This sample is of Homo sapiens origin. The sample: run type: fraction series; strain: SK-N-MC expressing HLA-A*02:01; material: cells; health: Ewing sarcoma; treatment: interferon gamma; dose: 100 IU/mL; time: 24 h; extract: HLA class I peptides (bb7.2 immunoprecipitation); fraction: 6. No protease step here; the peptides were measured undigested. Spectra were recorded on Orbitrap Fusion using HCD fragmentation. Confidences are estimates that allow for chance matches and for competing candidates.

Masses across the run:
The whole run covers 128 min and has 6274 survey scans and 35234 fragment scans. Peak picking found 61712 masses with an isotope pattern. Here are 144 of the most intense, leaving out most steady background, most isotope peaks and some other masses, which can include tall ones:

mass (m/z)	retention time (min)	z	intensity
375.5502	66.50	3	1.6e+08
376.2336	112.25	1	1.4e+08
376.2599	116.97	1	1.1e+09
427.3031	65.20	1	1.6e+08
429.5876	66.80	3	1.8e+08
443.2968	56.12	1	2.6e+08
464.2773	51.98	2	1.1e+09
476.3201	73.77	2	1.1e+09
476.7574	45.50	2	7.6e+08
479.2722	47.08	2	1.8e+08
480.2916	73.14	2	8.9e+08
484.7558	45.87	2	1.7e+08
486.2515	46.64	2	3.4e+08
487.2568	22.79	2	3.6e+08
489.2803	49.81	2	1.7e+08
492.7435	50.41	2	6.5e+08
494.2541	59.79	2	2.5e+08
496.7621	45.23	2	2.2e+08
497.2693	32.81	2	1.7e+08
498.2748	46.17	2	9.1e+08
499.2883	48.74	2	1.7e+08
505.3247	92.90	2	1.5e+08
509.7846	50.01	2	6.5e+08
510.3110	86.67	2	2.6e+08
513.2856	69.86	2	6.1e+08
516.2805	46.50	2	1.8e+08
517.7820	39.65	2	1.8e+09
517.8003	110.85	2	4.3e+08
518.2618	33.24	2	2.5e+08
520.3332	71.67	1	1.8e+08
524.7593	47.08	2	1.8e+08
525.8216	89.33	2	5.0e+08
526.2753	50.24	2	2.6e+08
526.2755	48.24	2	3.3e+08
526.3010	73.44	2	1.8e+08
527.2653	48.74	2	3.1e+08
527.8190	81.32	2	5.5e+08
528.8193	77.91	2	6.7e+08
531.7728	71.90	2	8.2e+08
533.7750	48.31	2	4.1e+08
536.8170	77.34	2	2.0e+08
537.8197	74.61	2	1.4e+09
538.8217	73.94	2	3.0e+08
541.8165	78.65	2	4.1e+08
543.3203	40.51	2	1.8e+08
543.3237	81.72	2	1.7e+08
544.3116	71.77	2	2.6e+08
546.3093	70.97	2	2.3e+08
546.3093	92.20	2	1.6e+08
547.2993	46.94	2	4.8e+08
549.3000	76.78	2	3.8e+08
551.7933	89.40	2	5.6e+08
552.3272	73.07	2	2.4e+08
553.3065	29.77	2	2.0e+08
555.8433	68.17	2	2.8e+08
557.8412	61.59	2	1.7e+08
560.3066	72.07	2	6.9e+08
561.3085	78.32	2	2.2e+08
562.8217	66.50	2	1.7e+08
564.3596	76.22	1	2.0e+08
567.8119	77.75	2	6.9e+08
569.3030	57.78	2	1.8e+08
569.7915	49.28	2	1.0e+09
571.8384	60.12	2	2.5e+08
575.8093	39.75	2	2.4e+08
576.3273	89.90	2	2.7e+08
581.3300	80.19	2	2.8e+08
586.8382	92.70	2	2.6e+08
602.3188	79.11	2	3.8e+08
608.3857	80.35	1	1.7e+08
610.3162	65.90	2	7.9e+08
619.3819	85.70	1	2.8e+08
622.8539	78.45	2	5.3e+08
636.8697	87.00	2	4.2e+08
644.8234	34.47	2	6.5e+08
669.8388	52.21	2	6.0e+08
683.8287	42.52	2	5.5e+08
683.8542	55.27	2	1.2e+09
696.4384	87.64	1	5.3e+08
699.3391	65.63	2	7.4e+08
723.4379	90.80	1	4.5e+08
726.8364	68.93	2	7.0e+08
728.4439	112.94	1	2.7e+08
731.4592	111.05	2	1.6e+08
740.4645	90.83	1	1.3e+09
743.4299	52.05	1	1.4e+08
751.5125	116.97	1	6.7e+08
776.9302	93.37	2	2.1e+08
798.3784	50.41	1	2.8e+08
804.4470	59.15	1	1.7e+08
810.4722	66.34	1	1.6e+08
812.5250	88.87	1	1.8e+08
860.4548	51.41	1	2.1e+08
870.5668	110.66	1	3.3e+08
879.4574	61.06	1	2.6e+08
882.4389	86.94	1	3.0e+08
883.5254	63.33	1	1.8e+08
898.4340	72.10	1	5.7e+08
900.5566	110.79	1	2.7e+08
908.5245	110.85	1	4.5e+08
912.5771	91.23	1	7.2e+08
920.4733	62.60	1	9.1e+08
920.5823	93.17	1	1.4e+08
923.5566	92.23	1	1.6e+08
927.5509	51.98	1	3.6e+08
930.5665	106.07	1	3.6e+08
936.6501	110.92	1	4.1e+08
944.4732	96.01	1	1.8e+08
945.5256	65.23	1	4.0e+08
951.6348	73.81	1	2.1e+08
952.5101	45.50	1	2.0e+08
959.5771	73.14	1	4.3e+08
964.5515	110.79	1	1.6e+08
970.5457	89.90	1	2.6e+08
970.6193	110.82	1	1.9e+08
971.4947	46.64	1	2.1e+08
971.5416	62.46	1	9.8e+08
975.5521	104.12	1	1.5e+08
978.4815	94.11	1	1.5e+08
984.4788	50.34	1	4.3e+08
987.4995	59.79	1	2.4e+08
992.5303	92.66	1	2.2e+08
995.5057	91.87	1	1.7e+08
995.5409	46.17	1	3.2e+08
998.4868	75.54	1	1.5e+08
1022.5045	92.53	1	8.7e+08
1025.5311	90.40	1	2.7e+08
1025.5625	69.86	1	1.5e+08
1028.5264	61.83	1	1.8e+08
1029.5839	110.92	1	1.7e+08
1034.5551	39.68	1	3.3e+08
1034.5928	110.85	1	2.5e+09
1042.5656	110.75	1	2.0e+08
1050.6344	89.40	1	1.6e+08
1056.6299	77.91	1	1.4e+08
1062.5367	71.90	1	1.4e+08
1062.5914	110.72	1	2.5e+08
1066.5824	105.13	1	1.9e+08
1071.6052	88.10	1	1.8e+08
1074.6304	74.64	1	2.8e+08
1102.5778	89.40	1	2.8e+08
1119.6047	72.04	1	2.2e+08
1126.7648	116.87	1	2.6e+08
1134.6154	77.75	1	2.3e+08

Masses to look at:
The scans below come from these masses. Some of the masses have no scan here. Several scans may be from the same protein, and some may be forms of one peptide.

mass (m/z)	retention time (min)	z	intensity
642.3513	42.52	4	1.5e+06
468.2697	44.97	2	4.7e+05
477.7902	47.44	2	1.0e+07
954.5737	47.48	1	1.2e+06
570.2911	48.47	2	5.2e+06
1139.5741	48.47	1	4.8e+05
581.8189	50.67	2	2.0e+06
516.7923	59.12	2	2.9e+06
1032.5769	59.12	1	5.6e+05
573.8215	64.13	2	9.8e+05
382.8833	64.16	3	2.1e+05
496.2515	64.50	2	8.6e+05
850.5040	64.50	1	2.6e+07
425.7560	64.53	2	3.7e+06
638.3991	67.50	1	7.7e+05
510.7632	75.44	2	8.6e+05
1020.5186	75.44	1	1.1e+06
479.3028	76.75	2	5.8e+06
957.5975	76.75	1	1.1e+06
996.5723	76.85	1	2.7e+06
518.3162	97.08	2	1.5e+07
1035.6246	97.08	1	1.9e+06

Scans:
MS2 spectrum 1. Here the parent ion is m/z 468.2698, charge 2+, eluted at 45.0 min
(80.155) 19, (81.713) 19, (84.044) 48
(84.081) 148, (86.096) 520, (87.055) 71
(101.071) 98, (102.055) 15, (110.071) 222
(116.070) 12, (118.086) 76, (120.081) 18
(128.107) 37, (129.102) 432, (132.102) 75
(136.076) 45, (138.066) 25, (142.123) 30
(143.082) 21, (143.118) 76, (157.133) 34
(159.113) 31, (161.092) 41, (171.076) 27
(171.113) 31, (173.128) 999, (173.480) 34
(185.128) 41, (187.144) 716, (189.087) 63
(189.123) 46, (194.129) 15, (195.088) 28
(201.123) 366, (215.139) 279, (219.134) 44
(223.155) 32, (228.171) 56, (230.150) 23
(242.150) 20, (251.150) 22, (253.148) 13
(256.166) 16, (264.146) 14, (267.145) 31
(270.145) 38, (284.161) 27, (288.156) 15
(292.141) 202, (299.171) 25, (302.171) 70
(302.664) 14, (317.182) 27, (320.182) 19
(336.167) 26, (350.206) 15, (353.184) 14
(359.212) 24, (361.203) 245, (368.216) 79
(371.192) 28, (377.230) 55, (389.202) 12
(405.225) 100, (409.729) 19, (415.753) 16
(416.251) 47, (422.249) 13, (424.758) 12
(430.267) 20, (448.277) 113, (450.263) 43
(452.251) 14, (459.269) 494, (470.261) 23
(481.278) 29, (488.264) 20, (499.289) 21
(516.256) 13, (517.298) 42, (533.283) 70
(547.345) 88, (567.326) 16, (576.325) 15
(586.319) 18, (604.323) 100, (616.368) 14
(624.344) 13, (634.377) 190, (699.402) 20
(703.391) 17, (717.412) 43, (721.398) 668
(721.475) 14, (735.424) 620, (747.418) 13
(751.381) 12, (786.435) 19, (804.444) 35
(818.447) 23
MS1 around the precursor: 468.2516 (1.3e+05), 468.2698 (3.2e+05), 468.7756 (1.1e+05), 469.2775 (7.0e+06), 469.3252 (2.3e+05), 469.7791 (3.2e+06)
Proposed sequence: TLPGHIQAV
Estimated probability: 99%
Peak identities: 118.09 [y1] | 189.12 [y2] | 317.18 [y3] | 430.27 [y4] | 567.33 [y5] | 624.34 [y6] | 721.40 [y7] | 361.20 [y7^2] | 215.14 [b2] | 747.42 [b7] | 818.45 [b8] | 409.73 [b8^2] | 171.11 [y2-18] | 299.17 [y3-18] | 488.26 [b5-18] | 187.14 [a2] | 459.27 [precursor-18^2] | 292.14 [internal PGH] | 405.23 [internal LPGH] | 533.28 [internal PGHIQ] | 604.32 [internal PGHIQA] | 84.04 [imm(Q-17)] | 86.10 [imm(L/I)] | 101.07 [imm(Q)] | 110.07 [imm(H)]
Further peaks fit a co-eluting peptide: SLTSVKTSL, charge 2, m/z 468.27; its peaks: 132.10 [y1] | 201.12 [b2] | 219.13 [y2] | 302.17 [b3] | 320.18 [y3] | 389.20 [b4] | 448.28 [y4] | 547.35 [y5] | 616.37 [b6] | 634.38 [y6] | 717.41 [b7] | 735.42 [y7] | 804.44 [b8]

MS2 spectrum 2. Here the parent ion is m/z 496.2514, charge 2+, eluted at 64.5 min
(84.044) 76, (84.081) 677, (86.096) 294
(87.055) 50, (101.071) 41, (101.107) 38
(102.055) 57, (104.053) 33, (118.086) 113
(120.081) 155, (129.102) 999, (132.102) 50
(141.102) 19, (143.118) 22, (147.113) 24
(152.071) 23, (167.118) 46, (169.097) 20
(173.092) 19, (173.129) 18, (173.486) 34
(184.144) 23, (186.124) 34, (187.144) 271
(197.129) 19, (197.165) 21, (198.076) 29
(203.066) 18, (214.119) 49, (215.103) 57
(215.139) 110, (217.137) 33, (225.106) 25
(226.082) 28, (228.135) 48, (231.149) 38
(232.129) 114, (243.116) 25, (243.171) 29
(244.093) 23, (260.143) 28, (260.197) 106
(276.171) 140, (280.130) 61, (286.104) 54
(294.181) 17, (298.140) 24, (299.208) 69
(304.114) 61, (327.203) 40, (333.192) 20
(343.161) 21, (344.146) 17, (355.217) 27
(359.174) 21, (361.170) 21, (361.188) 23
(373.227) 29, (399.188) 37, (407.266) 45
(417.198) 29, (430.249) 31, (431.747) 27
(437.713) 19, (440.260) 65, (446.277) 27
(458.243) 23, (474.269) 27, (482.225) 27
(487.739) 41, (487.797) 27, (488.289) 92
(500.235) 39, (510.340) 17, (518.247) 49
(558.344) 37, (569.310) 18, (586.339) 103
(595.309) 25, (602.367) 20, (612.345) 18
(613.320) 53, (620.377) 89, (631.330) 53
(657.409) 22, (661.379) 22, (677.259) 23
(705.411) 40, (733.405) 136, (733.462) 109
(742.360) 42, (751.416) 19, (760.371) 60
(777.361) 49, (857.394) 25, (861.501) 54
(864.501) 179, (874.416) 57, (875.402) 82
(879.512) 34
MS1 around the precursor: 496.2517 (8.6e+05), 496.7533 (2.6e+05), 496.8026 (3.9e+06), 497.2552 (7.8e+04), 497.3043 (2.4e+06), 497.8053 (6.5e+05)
Proposed sequence: TLDSTIENV
Estimated probability: 60%
Next best: TLDSTEINV, probability 15%
Two adjacent residues could be the other way round.
Peak identities (first sequence): 118.09 [y1] | 232.13 [y2] | 361.17 [y3] | 777.36 [y7] | 215.14 [b2] | 417.20 [b4] | 518.25 [b5] | 631.33 [b6] | 760.37 [b7] | 874.42 [b8] | 214.12 [y2-18] | 215.10 [y2-17] | 343.16 [y3-18] | 344.15 [y3-17] | 197.13 [b2-18] | 399.19 [b4-18] | 500.24 [b5-18] | 613.32 [b6-18] | 742.36 [b7-18] | 857.39 [b8-17] | 187.14 [a2] | 487.74 [precursor-17^2] | 286.10 [internal DST-18] | 304.11 [internal DST] | 84.04 [imm(E-18)] | 86.10 [imm(L/I)] | 87.06 [imm(N)] | 102.06 [imm(E)]
Further peaks fit a co-eluting peptide: KMLGGVFKI, charge 2, m/z 496.80; its peaks: 132.10 [y1] | 260.14 [b2] | 260.20 [y2] | 373.23 [b3] | 407.27 [y3] | 430.25 [b4] | 586.34 [b6] | 620.38 [y6] | 733.41 [b7] | 733.46 [y7] | 861.50 [b8] | 864.50 [y8]

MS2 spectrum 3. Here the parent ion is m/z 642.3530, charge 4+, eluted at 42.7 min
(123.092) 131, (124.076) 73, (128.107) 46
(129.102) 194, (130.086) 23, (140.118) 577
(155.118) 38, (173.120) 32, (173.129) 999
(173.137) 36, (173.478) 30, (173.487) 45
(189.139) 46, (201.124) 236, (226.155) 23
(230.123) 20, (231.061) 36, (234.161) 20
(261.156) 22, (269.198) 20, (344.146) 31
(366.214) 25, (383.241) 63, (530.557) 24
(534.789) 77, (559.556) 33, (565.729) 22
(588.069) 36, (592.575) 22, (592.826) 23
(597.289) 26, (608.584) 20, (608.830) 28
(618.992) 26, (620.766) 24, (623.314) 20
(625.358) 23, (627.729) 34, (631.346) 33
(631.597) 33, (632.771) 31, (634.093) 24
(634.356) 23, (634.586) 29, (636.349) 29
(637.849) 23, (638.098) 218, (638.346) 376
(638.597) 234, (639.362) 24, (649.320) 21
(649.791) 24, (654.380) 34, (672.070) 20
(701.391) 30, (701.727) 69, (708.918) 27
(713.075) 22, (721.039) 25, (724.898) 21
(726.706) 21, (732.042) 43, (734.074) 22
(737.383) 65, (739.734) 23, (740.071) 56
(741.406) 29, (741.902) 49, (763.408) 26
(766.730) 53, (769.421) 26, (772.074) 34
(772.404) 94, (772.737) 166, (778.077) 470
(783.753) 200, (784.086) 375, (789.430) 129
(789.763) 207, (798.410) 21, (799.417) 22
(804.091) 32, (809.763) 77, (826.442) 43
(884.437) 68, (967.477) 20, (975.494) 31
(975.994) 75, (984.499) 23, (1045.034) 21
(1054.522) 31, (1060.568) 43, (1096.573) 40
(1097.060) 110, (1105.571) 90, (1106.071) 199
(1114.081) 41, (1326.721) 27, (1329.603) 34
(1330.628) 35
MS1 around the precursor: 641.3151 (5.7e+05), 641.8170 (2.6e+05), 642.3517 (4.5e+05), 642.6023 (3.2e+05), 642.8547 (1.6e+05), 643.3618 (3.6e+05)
Proposed sequence: none found

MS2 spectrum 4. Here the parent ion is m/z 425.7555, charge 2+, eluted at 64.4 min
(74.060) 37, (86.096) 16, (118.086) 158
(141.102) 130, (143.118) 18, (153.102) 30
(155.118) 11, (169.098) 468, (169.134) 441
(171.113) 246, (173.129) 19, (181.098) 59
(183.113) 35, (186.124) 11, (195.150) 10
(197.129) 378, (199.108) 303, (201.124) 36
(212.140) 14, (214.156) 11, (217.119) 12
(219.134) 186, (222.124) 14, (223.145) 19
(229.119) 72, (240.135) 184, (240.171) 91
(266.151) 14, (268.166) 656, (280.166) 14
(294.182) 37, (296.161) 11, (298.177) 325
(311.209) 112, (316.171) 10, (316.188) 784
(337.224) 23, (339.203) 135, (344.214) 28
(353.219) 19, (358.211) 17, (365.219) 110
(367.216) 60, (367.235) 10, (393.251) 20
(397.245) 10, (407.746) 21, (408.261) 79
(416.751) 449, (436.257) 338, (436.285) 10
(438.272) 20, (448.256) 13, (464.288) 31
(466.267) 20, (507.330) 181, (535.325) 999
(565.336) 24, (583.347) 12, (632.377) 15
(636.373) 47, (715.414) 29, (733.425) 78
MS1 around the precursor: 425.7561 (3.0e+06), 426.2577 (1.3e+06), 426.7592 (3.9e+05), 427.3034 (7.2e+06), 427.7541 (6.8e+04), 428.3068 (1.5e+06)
Proposed sequence: PVAPAVPTV
Estimated probability: 98%
Peak identities: 118.09 [y1] | 219.13 [y2] | 316.19 [y3] | 583.35 [y6] | 197.13 [b2] | 268.17 [b3] | 365.22 [b4] | 436.26 [b5] | 535.33 [b6] | 632.38 [b7] | 733.43 [b8] | 201.12 [y2-18] | 298.18 [y3-18] | 397.25 [y4-18] | 565.34 [y6-18] | 636.37 [y7-18] | 715.41 [b8-18] | 169.13 [a2] | 240.17 [a3] | 337.22 [a4] | 408.26 [a5] | 507.33 [a6] | 416.75 [precursor-18^2] | 141.10 [internal AP-28] | 143.12 [internal VA-28] | 169.10 [internal AP] | 171.11 [internal VA] | 181.10 [internal PT-18] | 199.11 [internal PT] | 240.14 [internal APA] | 339.20 [internal VAPA] | 466.27 [internal PAVPT] | 74.06 [imm(T)]

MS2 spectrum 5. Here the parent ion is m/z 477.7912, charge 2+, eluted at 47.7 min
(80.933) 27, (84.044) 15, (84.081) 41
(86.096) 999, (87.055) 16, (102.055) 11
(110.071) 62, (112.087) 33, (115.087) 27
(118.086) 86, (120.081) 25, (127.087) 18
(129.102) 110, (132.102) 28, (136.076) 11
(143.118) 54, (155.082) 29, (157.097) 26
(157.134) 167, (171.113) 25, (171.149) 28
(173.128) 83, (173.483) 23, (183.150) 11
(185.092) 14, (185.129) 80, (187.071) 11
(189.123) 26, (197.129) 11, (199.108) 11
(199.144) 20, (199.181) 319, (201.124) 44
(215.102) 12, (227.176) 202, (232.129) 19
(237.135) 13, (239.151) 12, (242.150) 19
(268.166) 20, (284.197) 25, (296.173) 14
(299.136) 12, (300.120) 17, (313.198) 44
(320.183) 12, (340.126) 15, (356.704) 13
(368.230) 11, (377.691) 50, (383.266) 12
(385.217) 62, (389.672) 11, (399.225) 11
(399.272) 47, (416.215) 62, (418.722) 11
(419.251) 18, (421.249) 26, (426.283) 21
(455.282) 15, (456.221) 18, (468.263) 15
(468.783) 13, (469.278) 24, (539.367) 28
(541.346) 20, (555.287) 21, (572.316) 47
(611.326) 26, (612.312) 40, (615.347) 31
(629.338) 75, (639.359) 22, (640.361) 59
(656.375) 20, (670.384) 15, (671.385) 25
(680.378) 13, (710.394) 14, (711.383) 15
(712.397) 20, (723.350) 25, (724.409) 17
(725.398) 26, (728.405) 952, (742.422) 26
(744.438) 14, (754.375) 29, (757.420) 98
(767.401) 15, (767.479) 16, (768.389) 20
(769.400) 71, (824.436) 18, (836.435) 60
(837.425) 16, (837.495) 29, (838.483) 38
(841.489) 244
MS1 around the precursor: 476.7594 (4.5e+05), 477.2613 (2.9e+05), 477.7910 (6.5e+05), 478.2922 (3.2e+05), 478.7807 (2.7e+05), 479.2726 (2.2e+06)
Proposed sequence: ILGVRPSNV
Estimated probability: 99%
Peak identities: 118.09 [y1] | 232.13 [y2] | 416.22 [y4] | 572.32 [y5] | 671.39 [y6] | 728.41 [y7] | 841.49 [y8] | 421.25 [y8^2] | 227.18 [b2] | 284.20 [b3] | 383.27 [b4] | 539.37 [b5] | 837.50 [b8] | 419.25 [b8^2] | 215.10 [y2-17] | 555.29 [y5-17] | 710.39 [y7-18] | 711.38 [y7-17] | 199.18 [a2] | 468.78 [precursor-18^2] | 469.28 [precursor-17^2] | 129.10 [internal GV-28] | 143.12 [internal LG-28] | 157.10 [internal GV] | 171.11 [internal LG] | 185.09 [internal PS] | 299.14 [internal PSN] | 313.20 [internal GVR] | 426.28 [internal LGVR] | 86.10 [imm(L/I)] | 87.06 [imm(N)] | 112.09 [imm(R-17)]

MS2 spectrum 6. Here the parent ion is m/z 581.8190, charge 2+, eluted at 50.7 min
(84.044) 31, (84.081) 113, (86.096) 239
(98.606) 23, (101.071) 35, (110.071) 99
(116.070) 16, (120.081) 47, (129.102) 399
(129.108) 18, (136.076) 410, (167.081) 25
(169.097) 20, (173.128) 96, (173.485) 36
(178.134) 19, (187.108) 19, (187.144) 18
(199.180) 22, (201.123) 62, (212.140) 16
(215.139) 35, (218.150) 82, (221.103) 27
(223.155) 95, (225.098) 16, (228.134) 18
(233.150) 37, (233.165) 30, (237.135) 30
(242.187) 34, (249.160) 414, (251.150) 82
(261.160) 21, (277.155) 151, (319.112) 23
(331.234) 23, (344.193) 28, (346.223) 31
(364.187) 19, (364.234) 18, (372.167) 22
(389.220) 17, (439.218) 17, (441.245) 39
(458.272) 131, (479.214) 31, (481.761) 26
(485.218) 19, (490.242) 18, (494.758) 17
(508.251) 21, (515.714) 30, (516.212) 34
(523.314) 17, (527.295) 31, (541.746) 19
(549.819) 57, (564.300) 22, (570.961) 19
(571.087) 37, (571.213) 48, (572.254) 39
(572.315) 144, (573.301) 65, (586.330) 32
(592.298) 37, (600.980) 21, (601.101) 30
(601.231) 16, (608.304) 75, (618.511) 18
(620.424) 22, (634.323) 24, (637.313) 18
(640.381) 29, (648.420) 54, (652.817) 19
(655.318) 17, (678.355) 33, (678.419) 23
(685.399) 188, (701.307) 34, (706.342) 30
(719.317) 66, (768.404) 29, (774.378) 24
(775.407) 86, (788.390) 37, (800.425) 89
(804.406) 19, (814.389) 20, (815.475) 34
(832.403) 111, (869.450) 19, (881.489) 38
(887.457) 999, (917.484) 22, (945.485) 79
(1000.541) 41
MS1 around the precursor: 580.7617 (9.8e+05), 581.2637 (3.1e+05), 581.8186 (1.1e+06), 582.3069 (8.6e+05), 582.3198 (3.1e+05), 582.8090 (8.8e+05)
Proposed sequence: SLM(ox)HSFILKA
Estimated probability: 99%
Peak identities: 218.15 [y2] | 331.23 [y3] | 678.42 [y6] | 815.48 [y7] | 481.76 [y8^2] | 201.12 [b2] | 485.22 [b4] | 572.25 [b5] | 719.32 [b6] | 832.40 [b7] | 945.49 [b8] | 508.25 [b5-64] | 655.32 [b6-64] | 701.31 [b6-18] | 768.40 [b7-64] | 814.39 [b7-18] | 881.49 [b8-64] | 173.13 [a2] | 804.41 [a7] | 549.82 [precursor-64^2] | 573.30 [precursor-17^2] | 84.08 [imm(K-17)] | 86.10 [imm(L/I)] | 110.07 [imm(H)] | 120.08 [imm(F)]
Further peaks fit a co-eluting peptide: YISDINPRSV, charge 2, m/z 582.31; its peaks: 277.16 [b2] | 364.19 [b3] | 458.27 [y4] | 479.21 [b4] | 572.32 [y5] | 592.30 [b5] | 685.40 [y6] | 706.34 [b6] | 800.43 [y7] | 887.46 [y8] | 1000.54 [y9]

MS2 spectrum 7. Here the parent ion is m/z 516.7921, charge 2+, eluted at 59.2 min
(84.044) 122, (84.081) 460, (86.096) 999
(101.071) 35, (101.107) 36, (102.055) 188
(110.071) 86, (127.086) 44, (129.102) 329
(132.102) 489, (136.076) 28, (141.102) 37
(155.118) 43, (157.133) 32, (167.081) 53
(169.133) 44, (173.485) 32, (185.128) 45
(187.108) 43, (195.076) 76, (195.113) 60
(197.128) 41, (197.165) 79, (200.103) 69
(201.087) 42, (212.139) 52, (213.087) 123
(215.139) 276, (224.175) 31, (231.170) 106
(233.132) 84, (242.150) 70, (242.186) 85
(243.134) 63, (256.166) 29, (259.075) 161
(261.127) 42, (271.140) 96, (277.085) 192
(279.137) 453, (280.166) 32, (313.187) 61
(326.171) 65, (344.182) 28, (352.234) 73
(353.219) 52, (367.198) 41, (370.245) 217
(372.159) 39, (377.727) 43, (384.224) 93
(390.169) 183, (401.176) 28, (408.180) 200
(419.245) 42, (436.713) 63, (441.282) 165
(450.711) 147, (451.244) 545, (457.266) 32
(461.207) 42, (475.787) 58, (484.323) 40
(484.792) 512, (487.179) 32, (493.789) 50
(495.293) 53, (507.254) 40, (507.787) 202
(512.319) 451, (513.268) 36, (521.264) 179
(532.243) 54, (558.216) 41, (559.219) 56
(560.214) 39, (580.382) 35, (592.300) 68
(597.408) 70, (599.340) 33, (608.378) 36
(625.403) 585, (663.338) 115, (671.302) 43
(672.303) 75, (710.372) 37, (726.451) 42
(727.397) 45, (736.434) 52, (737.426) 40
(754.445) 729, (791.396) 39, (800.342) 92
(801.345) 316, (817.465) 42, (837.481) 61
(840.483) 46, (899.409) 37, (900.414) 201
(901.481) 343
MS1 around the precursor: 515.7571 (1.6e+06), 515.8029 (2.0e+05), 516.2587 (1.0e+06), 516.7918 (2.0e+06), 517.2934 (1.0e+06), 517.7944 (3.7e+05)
Proposed sequence: KLQAALEM(ox)L
Estimated probability: 99%
Peak identities: 132.10 [y1] | 279.14 [y2] | 408.18 [y3] | 521.26 [y4] | 592.30 [y5] | 663.34 [y6] | 791.40 [y7] | 242.19 [b2] | 370.25 [b3] | 441.28 [b4] | 512.32 [b5] | 625.40 [b6] | 754.45 [b7] | 377.73 [b7^2] | 901.48 [b8] | 451.24 [b8^2] | 215.14 [y2-64] | 261.13 [y2-18] | 344.18 [y3-64] | 390.17 [y3-18] | 457.27 [y4-64] | 599.34 [y6-64] | 727.40 [y7-64] | 840.48 [y8-64] | 224.18 [b2-18] | 352.23 [b3-18] | 353.22 [b3-17] | 212.14 [b4-18^2] | 495.29 [b5-17] | 608.38 [b6-17] | 736.43 [b7-18] | 737.43 [b7-17] | 837.48 [b8-64] | 101.11 [a1] | 484.32 [a5] | 597.41 [a6] | 726.45 [a7] | 484.79 [precursor-64^2] | 507.79 [precursor-18^2] | 157.13 [internal AL-28] | 185.13 [internal AL] | 200.10 [internal QA] | 242.15 [internal LQ] | 243.13 [internal LE] | 256.17 [internal AAL] | 259.08 [internal EM(ox)-18] | 271.14 [internal QAA] | 277.09 [internal EM(ox)] | 313.19 [internal LQA] | 384.22 [internal LQAA] | 461.21 [internal ALEM(ox)] | 84.04 [imm(E-18)] | 84.08 [imm(K-17)] | 86.10 [imm(L/I)] | 101.07 [imm(Q)] | 102.06 [imm(E)]
Further peaks fit a co-eluting peptide: AMM(ox)HALEVL, charge 2, m/z 515.76; its peaks: 231.17 [y2] | 487.18 [b4] | 558.22 [b5] | 671.30 [b6] | 800.34 [b7] | 899.41 [b8]

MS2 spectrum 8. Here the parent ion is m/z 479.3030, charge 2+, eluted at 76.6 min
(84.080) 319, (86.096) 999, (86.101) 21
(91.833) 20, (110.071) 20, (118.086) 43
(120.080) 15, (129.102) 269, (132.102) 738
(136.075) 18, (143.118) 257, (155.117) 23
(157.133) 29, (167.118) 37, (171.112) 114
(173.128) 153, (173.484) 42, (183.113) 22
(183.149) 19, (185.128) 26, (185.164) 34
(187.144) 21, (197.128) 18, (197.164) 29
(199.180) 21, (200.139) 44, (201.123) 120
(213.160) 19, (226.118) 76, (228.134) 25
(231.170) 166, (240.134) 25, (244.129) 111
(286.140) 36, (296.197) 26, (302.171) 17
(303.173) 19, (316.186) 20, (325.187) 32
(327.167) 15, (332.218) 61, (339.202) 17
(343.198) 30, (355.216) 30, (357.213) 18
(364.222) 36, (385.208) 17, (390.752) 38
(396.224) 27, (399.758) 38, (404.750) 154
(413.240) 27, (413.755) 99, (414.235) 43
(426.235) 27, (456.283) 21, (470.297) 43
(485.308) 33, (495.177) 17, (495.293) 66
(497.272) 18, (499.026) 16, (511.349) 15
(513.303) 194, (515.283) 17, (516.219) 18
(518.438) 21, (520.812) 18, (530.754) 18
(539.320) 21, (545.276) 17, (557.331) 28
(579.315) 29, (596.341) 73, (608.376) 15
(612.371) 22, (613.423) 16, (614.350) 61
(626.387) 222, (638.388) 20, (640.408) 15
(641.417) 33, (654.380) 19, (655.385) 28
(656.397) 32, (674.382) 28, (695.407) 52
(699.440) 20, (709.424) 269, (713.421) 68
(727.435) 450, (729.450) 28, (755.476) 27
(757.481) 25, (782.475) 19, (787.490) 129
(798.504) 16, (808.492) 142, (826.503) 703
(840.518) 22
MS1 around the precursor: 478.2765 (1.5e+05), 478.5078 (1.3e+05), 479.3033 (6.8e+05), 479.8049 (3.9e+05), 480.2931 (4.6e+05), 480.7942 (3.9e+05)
Proposed sequence: GLDKVITVL
Estimated probability: 99%
Peak identities: 132.10 [y1] | 231.17 [y2] | 332.22 [y3] | 787.49 [y7] | 171.11 [b2] | 286.14 [b3] | 414.24 [b4] | 513.30 [b5] | 626.39 [b6] | 727.44 [b7] | 364.22 [b7^2] | 826.50 [b8] | 413.76 [b8^2] | 213.16 [y2-18] | 396.22 [b4-18] | 495.29 [b5-18] | 608.38 [b6-18] | 709.42 [b7-18] | 355.22 [b7-18^2] | 808.49 [b8-18] | 404.75 [b8-18^2] | 143.12 [a2] | 485.31 [a5] | 699.44 [a7] | 798.50 [a8] | 470.30 [precursor-18^2] | 173.13 [internal TV-28] | 183.11 [internal TV-18] | 201.12 [internal TV] | 244.13 [internal DK] | 343.20 [internal DKV] | 357.21 [internal LDK] | 456.28 [internal LDKV] | 84.08 [imm(K-17)] | 86.10 [imm(L/I)]

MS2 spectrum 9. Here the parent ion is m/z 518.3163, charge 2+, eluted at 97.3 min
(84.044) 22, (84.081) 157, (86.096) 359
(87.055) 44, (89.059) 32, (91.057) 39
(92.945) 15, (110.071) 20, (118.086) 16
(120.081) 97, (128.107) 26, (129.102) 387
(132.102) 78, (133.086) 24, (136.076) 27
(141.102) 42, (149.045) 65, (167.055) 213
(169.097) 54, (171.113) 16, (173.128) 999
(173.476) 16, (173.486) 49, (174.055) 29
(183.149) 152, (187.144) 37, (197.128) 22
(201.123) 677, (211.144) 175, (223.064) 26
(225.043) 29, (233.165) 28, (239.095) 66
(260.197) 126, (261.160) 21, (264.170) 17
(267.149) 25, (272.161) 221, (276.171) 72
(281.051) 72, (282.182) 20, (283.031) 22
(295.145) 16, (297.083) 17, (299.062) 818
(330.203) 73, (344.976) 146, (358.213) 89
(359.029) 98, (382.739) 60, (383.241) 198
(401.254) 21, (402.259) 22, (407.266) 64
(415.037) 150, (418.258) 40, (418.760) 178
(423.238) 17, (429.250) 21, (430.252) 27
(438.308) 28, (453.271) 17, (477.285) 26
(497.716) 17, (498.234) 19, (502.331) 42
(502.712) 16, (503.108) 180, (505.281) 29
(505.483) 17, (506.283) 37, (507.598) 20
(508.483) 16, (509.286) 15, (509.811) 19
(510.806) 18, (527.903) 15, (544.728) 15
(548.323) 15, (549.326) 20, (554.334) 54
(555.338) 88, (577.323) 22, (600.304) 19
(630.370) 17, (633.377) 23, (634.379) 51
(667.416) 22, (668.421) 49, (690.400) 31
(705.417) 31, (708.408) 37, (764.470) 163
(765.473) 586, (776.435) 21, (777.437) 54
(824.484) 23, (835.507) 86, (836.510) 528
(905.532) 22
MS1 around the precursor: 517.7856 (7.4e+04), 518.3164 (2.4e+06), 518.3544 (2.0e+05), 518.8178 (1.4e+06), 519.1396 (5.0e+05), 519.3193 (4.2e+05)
Proposed sequence: SLAPLFFKL
Estimated probability: 99%
Peak identities: 132.10 [y1] | 260.20 [y2] | 407.27 [y3] | 554.33 [y4] | 667.42 [y5] | 764.47 [y6] | 382.74 [y6^2] | 835.51 [y7] | 418.26 [y7^2] | 201.12 [b2] | 272.16 [b3] | 776.44 [b7] | 173.13 [a2] | 282.18 [internal LAP] | 358.21 [internal PLF] | 423.24 [internal FFK] | 429.25 [internal APLF] | 505.28 [internal PLFF] | 633.38 [internal PLFFK] | 84.08 [imm(K-17)] | 86.10 [imm(L/I)] | 120.08 [imm(F)]

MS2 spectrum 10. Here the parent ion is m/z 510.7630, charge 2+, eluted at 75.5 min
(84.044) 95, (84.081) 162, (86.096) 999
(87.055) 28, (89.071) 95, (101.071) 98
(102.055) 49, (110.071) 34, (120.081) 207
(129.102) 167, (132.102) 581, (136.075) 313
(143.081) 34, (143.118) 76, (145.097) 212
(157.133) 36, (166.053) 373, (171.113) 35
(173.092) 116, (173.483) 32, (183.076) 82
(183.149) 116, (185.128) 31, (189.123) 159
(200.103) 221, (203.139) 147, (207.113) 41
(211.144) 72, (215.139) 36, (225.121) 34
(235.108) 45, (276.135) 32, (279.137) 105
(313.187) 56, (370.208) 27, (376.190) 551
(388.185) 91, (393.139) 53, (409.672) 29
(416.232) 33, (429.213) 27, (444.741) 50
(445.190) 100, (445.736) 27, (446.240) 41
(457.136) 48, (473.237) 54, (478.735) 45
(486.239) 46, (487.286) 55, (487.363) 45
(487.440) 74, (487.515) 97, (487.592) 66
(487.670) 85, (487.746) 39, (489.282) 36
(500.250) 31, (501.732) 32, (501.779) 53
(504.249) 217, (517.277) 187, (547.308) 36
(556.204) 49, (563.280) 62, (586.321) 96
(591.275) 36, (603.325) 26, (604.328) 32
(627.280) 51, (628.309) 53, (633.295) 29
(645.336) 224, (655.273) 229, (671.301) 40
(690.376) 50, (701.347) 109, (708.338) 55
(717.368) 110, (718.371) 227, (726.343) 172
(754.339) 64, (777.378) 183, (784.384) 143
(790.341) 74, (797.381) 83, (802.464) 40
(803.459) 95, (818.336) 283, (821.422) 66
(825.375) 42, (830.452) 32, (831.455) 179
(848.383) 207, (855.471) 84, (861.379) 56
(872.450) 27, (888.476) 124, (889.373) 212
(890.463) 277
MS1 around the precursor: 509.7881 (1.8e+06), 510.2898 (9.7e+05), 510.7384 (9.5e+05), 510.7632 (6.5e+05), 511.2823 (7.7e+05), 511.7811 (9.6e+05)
Proposed sequence: AQLGFQPLM(ox)
Estimated probability: 99%
Peak identities: 166.05 [y1] | 279.14 [y2] | 376.19 [y3] | 504.25 [y4] | 708.34 [y6] | 821.42 [y7] | 200.10 [b2] | 313.19 [b3] | 370.21 [b4] | 517.28 [b5] | 645.34 [b6] | 855.47 [b8] | 102.06 [y1-64] | 215.14 [y2-64] | 486.24 [y4-18] | 183.08 [b2-17] | 500.25 [b5-17] | 628.31 [b6-17] | 489.28 [a5] | 446.24 [internal QLGF] | 84.04 [imm(Q-17)] | 86.10 [imm(L/I)] | 101.07 [imm(Q)] | 120.08 [imm(F)]

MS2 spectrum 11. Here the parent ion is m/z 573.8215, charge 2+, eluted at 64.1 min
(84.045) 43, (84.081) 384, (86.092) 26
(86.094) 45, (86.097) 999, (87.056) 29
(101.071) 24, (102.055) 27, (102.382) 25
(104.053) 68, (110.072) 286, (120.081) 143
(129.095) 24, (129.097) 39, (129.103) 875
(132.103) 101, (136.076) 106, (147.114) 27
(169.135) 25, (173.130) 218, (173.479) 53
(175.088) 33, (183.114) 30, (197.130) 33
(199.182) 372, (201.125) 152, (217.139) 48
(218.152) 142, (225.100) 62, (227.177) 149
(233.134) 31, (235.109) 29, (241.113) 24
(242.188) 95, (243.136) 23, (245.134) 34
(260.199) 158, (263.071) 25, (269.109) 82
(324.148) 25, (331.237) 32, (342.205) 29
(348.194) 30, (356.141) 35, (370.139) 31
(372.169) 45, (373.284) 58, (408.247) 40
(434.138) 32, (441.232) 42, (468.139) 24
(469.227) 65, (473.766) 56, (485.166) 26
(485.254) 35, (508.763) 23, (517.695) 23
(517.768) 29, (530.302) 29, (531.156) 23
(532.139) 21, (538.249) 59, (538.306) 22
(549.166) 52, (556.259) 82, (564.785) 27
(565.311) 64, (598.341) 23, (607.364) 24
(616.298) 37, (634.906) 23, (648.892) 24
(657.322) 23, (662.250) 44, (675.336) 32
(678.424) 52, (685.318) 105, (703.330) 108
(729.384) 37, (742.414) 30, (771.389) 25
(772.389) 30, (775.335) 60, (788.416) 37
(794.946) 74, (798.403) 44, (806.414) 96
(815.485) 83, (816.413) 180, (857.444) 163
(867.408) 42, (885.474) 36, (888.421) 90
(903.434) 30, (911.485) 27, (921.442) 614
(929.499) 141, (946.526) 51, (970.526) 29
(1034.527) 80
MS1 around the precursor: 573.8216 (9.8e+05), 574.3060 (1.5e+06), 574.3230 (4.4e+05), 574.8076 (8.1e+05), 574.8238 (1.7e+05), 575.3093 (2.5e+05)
Against scan 6, the neutral mass is about 15.99 Da lighter. Shared peaks include that scan's b2, y2, y3, y6 and y7. Moved by the same mass: scan 6's b4 to 469.23, b5 to 556.26, b6 to 703.33, b7 to 816.41, b8 to 929.50.
Proposed sequence: SLMHSFILKA
Estimated probability: 99%
Peak identities: 218.15 [y2] | 331.24 [y3] | 678.42 [y6] | 815.49 [y7] | 408.25 [y7^2] | 946.53 [y8] | 473.77 [y8^2] | 201.13 [b2] | 469.23 [b4] | 556.26 [b5] | 703.33 [b6] | 816.41 [b7] | 929.50 [b8] | 183.11 [b2-18] | 538.25 [b5-18] | 685.32 [b6-18] | 798.40 [b7-18] | 911.49 [b8-18] | 173.13 [a2] | 441.23 [a4] | 675.34 [a6] | 788.42 [a7] | 565.31 [precursor-17^2] | 348.19 [internal SFI] | 356.14 [internal MHS] | 372.17 [internal HSF] | 485.25 [internal HSFI] | 84.08 [imm(K-17)] | 86.10 [imm(L/I)] | 104.05 [imm(M)] | 110.07 [imm(H)] | 120.08 [imm(F)]
Further peaks fit a co-eluting peptide: LLDGNM(ox)DIKL, charge 2, m/z 574.31; its peaks: 132.10 [y1] | 227.18 [b2] | 260.20 [y2] | 342.21 [b3] | 373.28 [y3] | 775.34 [b7] | 806.41 [y7] | 888.42 [b8] | 921.44 [y8] | 1034.53 [y9]

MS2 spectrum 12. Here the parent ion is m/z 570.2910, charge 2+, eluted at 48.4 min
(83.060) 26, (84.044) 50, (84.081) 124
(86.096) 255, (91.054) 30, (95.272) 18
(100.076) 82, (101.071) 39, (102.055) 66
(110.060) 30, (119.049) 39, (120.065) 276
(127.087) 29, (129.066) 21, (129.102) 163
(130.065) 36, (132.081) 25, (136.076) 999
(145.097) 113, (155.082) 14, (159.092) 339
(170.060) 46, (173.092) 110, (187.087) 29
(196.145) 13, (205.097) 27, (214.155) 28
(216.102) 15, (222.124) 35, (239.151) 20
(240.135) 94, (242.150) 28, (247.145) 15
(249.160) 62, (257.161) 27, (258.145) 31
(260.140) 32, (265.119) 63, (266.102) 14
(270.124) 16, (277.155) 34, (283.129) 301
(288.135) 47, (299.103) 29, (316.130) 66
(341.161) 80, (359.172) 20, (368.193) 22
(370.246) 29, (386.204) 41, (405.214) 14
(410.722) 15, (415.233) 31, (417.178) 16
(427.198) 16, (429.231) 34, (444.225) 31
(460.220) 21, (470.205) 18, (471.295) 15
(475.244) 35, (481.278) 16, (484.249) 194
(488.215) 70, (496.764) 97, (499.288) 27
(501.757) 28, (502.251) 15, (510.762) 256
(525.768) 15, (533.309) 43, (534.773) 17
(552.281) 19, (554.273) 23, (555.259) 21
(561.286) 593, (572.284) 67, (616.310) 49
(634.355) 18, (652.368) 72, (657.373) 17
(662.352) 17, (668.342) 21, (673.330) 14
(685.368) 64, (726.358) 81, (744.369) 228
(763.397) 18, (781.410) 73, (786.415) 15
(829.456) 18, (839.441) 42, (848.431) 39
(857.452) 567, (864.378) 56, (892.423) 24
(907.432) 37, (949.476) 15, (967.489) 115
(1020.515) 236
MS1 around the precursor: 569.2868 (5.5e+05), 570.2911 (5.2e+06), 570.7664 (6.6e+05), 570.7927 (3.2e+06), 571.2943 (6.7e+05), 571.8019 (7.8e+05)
Proposed sequence: ATWEKQIYT
Estimated probability: 99%
Peak identities: 120.07 [y1] | 283.13 [y2] | 652.37 [y5] | 781.41 [y6] | 967.49 [y7] | 484.25 [y7^2] | 534.77 [y8^2] | 173.09 [b2] | 359.17 [b3] | 488.22 [b4] | 616.31 [b5] | 744.37 [b6] | 857.45 [b7] | 429.23 [b7^2] | 1020.52 [b8] | 510.76 [b8^2] | 102.06 [y1-18] | 265.12 [y2-18] | 634.36 [y5-18] | 763.40 [y6-18] | 949.48 [y7-18] | 475.24 [y7-18^2] | 525.77 [y8-18^2] | 155.08 [b2-18] | 341.16 [b3-18] | 470.21 [b4-18] | 726.36 [b6-18] | 839.44 [b7-18] | 501.76 [b8-18^2] | 502.25 [b8-17^2] | 145.10 [a2] | 460.22 [a4] | 829.46 [a7] | 561.29 [precursor-18^2] | 214.16 [internal QI-28] | 240.14 [internal EK-18] | 242.15 [internal QI] | 249.16 [internal IY-28] | 257.16 [internal KQ] | 258.15 [internal EK] | 260.14 [internal TW-28] | 270.12 [internal TW-18] | 277.16 [internal IY] | 288.14 [internal TW] | 316.13 [internal WE] | 368.19 [internal EKQ-18] | 370.25 [internal KQI] | 386.20 [internal EKQ] | 405.21 [internal QIY] | 417.18 [internal TWE] | 444.23 [internal WEK] | 499.29 [internal EKQI] | 533.31 [internal KQIY] | 572.28 [internal WEKQ] | 84.04 [imm(E-18)] | 84.08 [imm(K-17)] | 86.10 [imm(L/I)] | 101.07 [imm(Q)] | 136.08 [imm(Y)] | 159.09 [imm(W)]

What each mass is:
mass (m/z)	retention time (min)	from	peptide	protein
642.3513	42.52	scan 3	unlabelled	-
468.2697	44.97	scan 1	TLPGHIQAV	AP3D1
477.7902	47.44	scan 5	ILGVRPSNV	SCAF8
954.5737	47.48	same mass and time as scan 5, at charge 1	ILGVRPSNV	SCAF8
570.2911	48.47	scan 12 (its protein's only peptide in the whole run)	ATWEKQIYT	PAAF1 (rests on one peptide)
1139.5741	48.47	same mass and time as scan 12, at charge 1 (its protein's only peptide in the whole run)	ATWEKQIYT	PAAF1 (rests on one peptide)
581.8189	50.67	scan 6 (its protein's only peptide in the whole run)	SLM(ox)HSFILKA	DYNLRB1 (rests on one peptide)
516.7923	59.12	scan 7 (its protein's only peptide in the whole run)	KLQAALEM(ox)L	TRIM5 (rests on one peptide)
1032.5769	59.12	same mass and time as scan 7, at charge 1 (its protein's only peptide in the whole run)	KLQAALEM(ox)L	TRIM5 (rests on one peptide)
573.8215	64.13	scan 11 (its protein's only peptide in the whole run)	SLMHSFILKA	DYNLRB1 (rests on one peptide)
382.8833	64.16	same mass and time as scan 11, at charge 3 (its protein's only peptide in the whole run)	SLMHSFILKA	DYNLRB1 (rests on one peptide)
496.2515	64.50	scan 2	TLDSTIENV (uncertain)	-
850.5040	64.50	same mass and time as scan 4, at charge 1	PVAPAVPTV	SCAF8
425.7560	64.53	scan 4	PVAPAVPTV	SCAF8
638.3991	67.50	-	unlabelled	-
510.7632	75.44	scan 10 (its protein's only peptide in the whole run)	AQLGFQPLM(ox)	MICB (rests on one peptide)
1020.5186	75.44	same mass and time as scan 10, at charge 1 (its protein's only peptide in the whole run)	AQLGFQPLM(ox)	MICB (rests on one peptide)
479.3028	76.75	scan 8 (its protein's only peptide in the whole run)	GLDKVITVL	MELK (rests on one peptide)
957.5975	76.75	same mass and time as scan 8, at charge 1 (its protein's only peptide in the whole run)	GLDKVITVL	MELK (rests on one peptide)
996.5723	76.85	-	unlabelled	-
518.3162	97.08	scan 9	SLAPLFFKL	AP3D1
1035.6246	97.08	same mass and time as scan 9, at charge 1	SLAPLFFKL	AP3D1

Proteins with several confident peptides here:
- Scans 1 and 9: 2 peptides of AP-3 complex subunit delta-1 (AP3D1, O14617). These scans cover residues 220-228 and 513-521 of its 1153 residues.
- Scans 4 and 5: 2 peptides of SR-related and CTD-associated factor 8 (SCAF8, Q9UPN6). These scans cover residues 644-652 and 826-834 of its 1271 residues.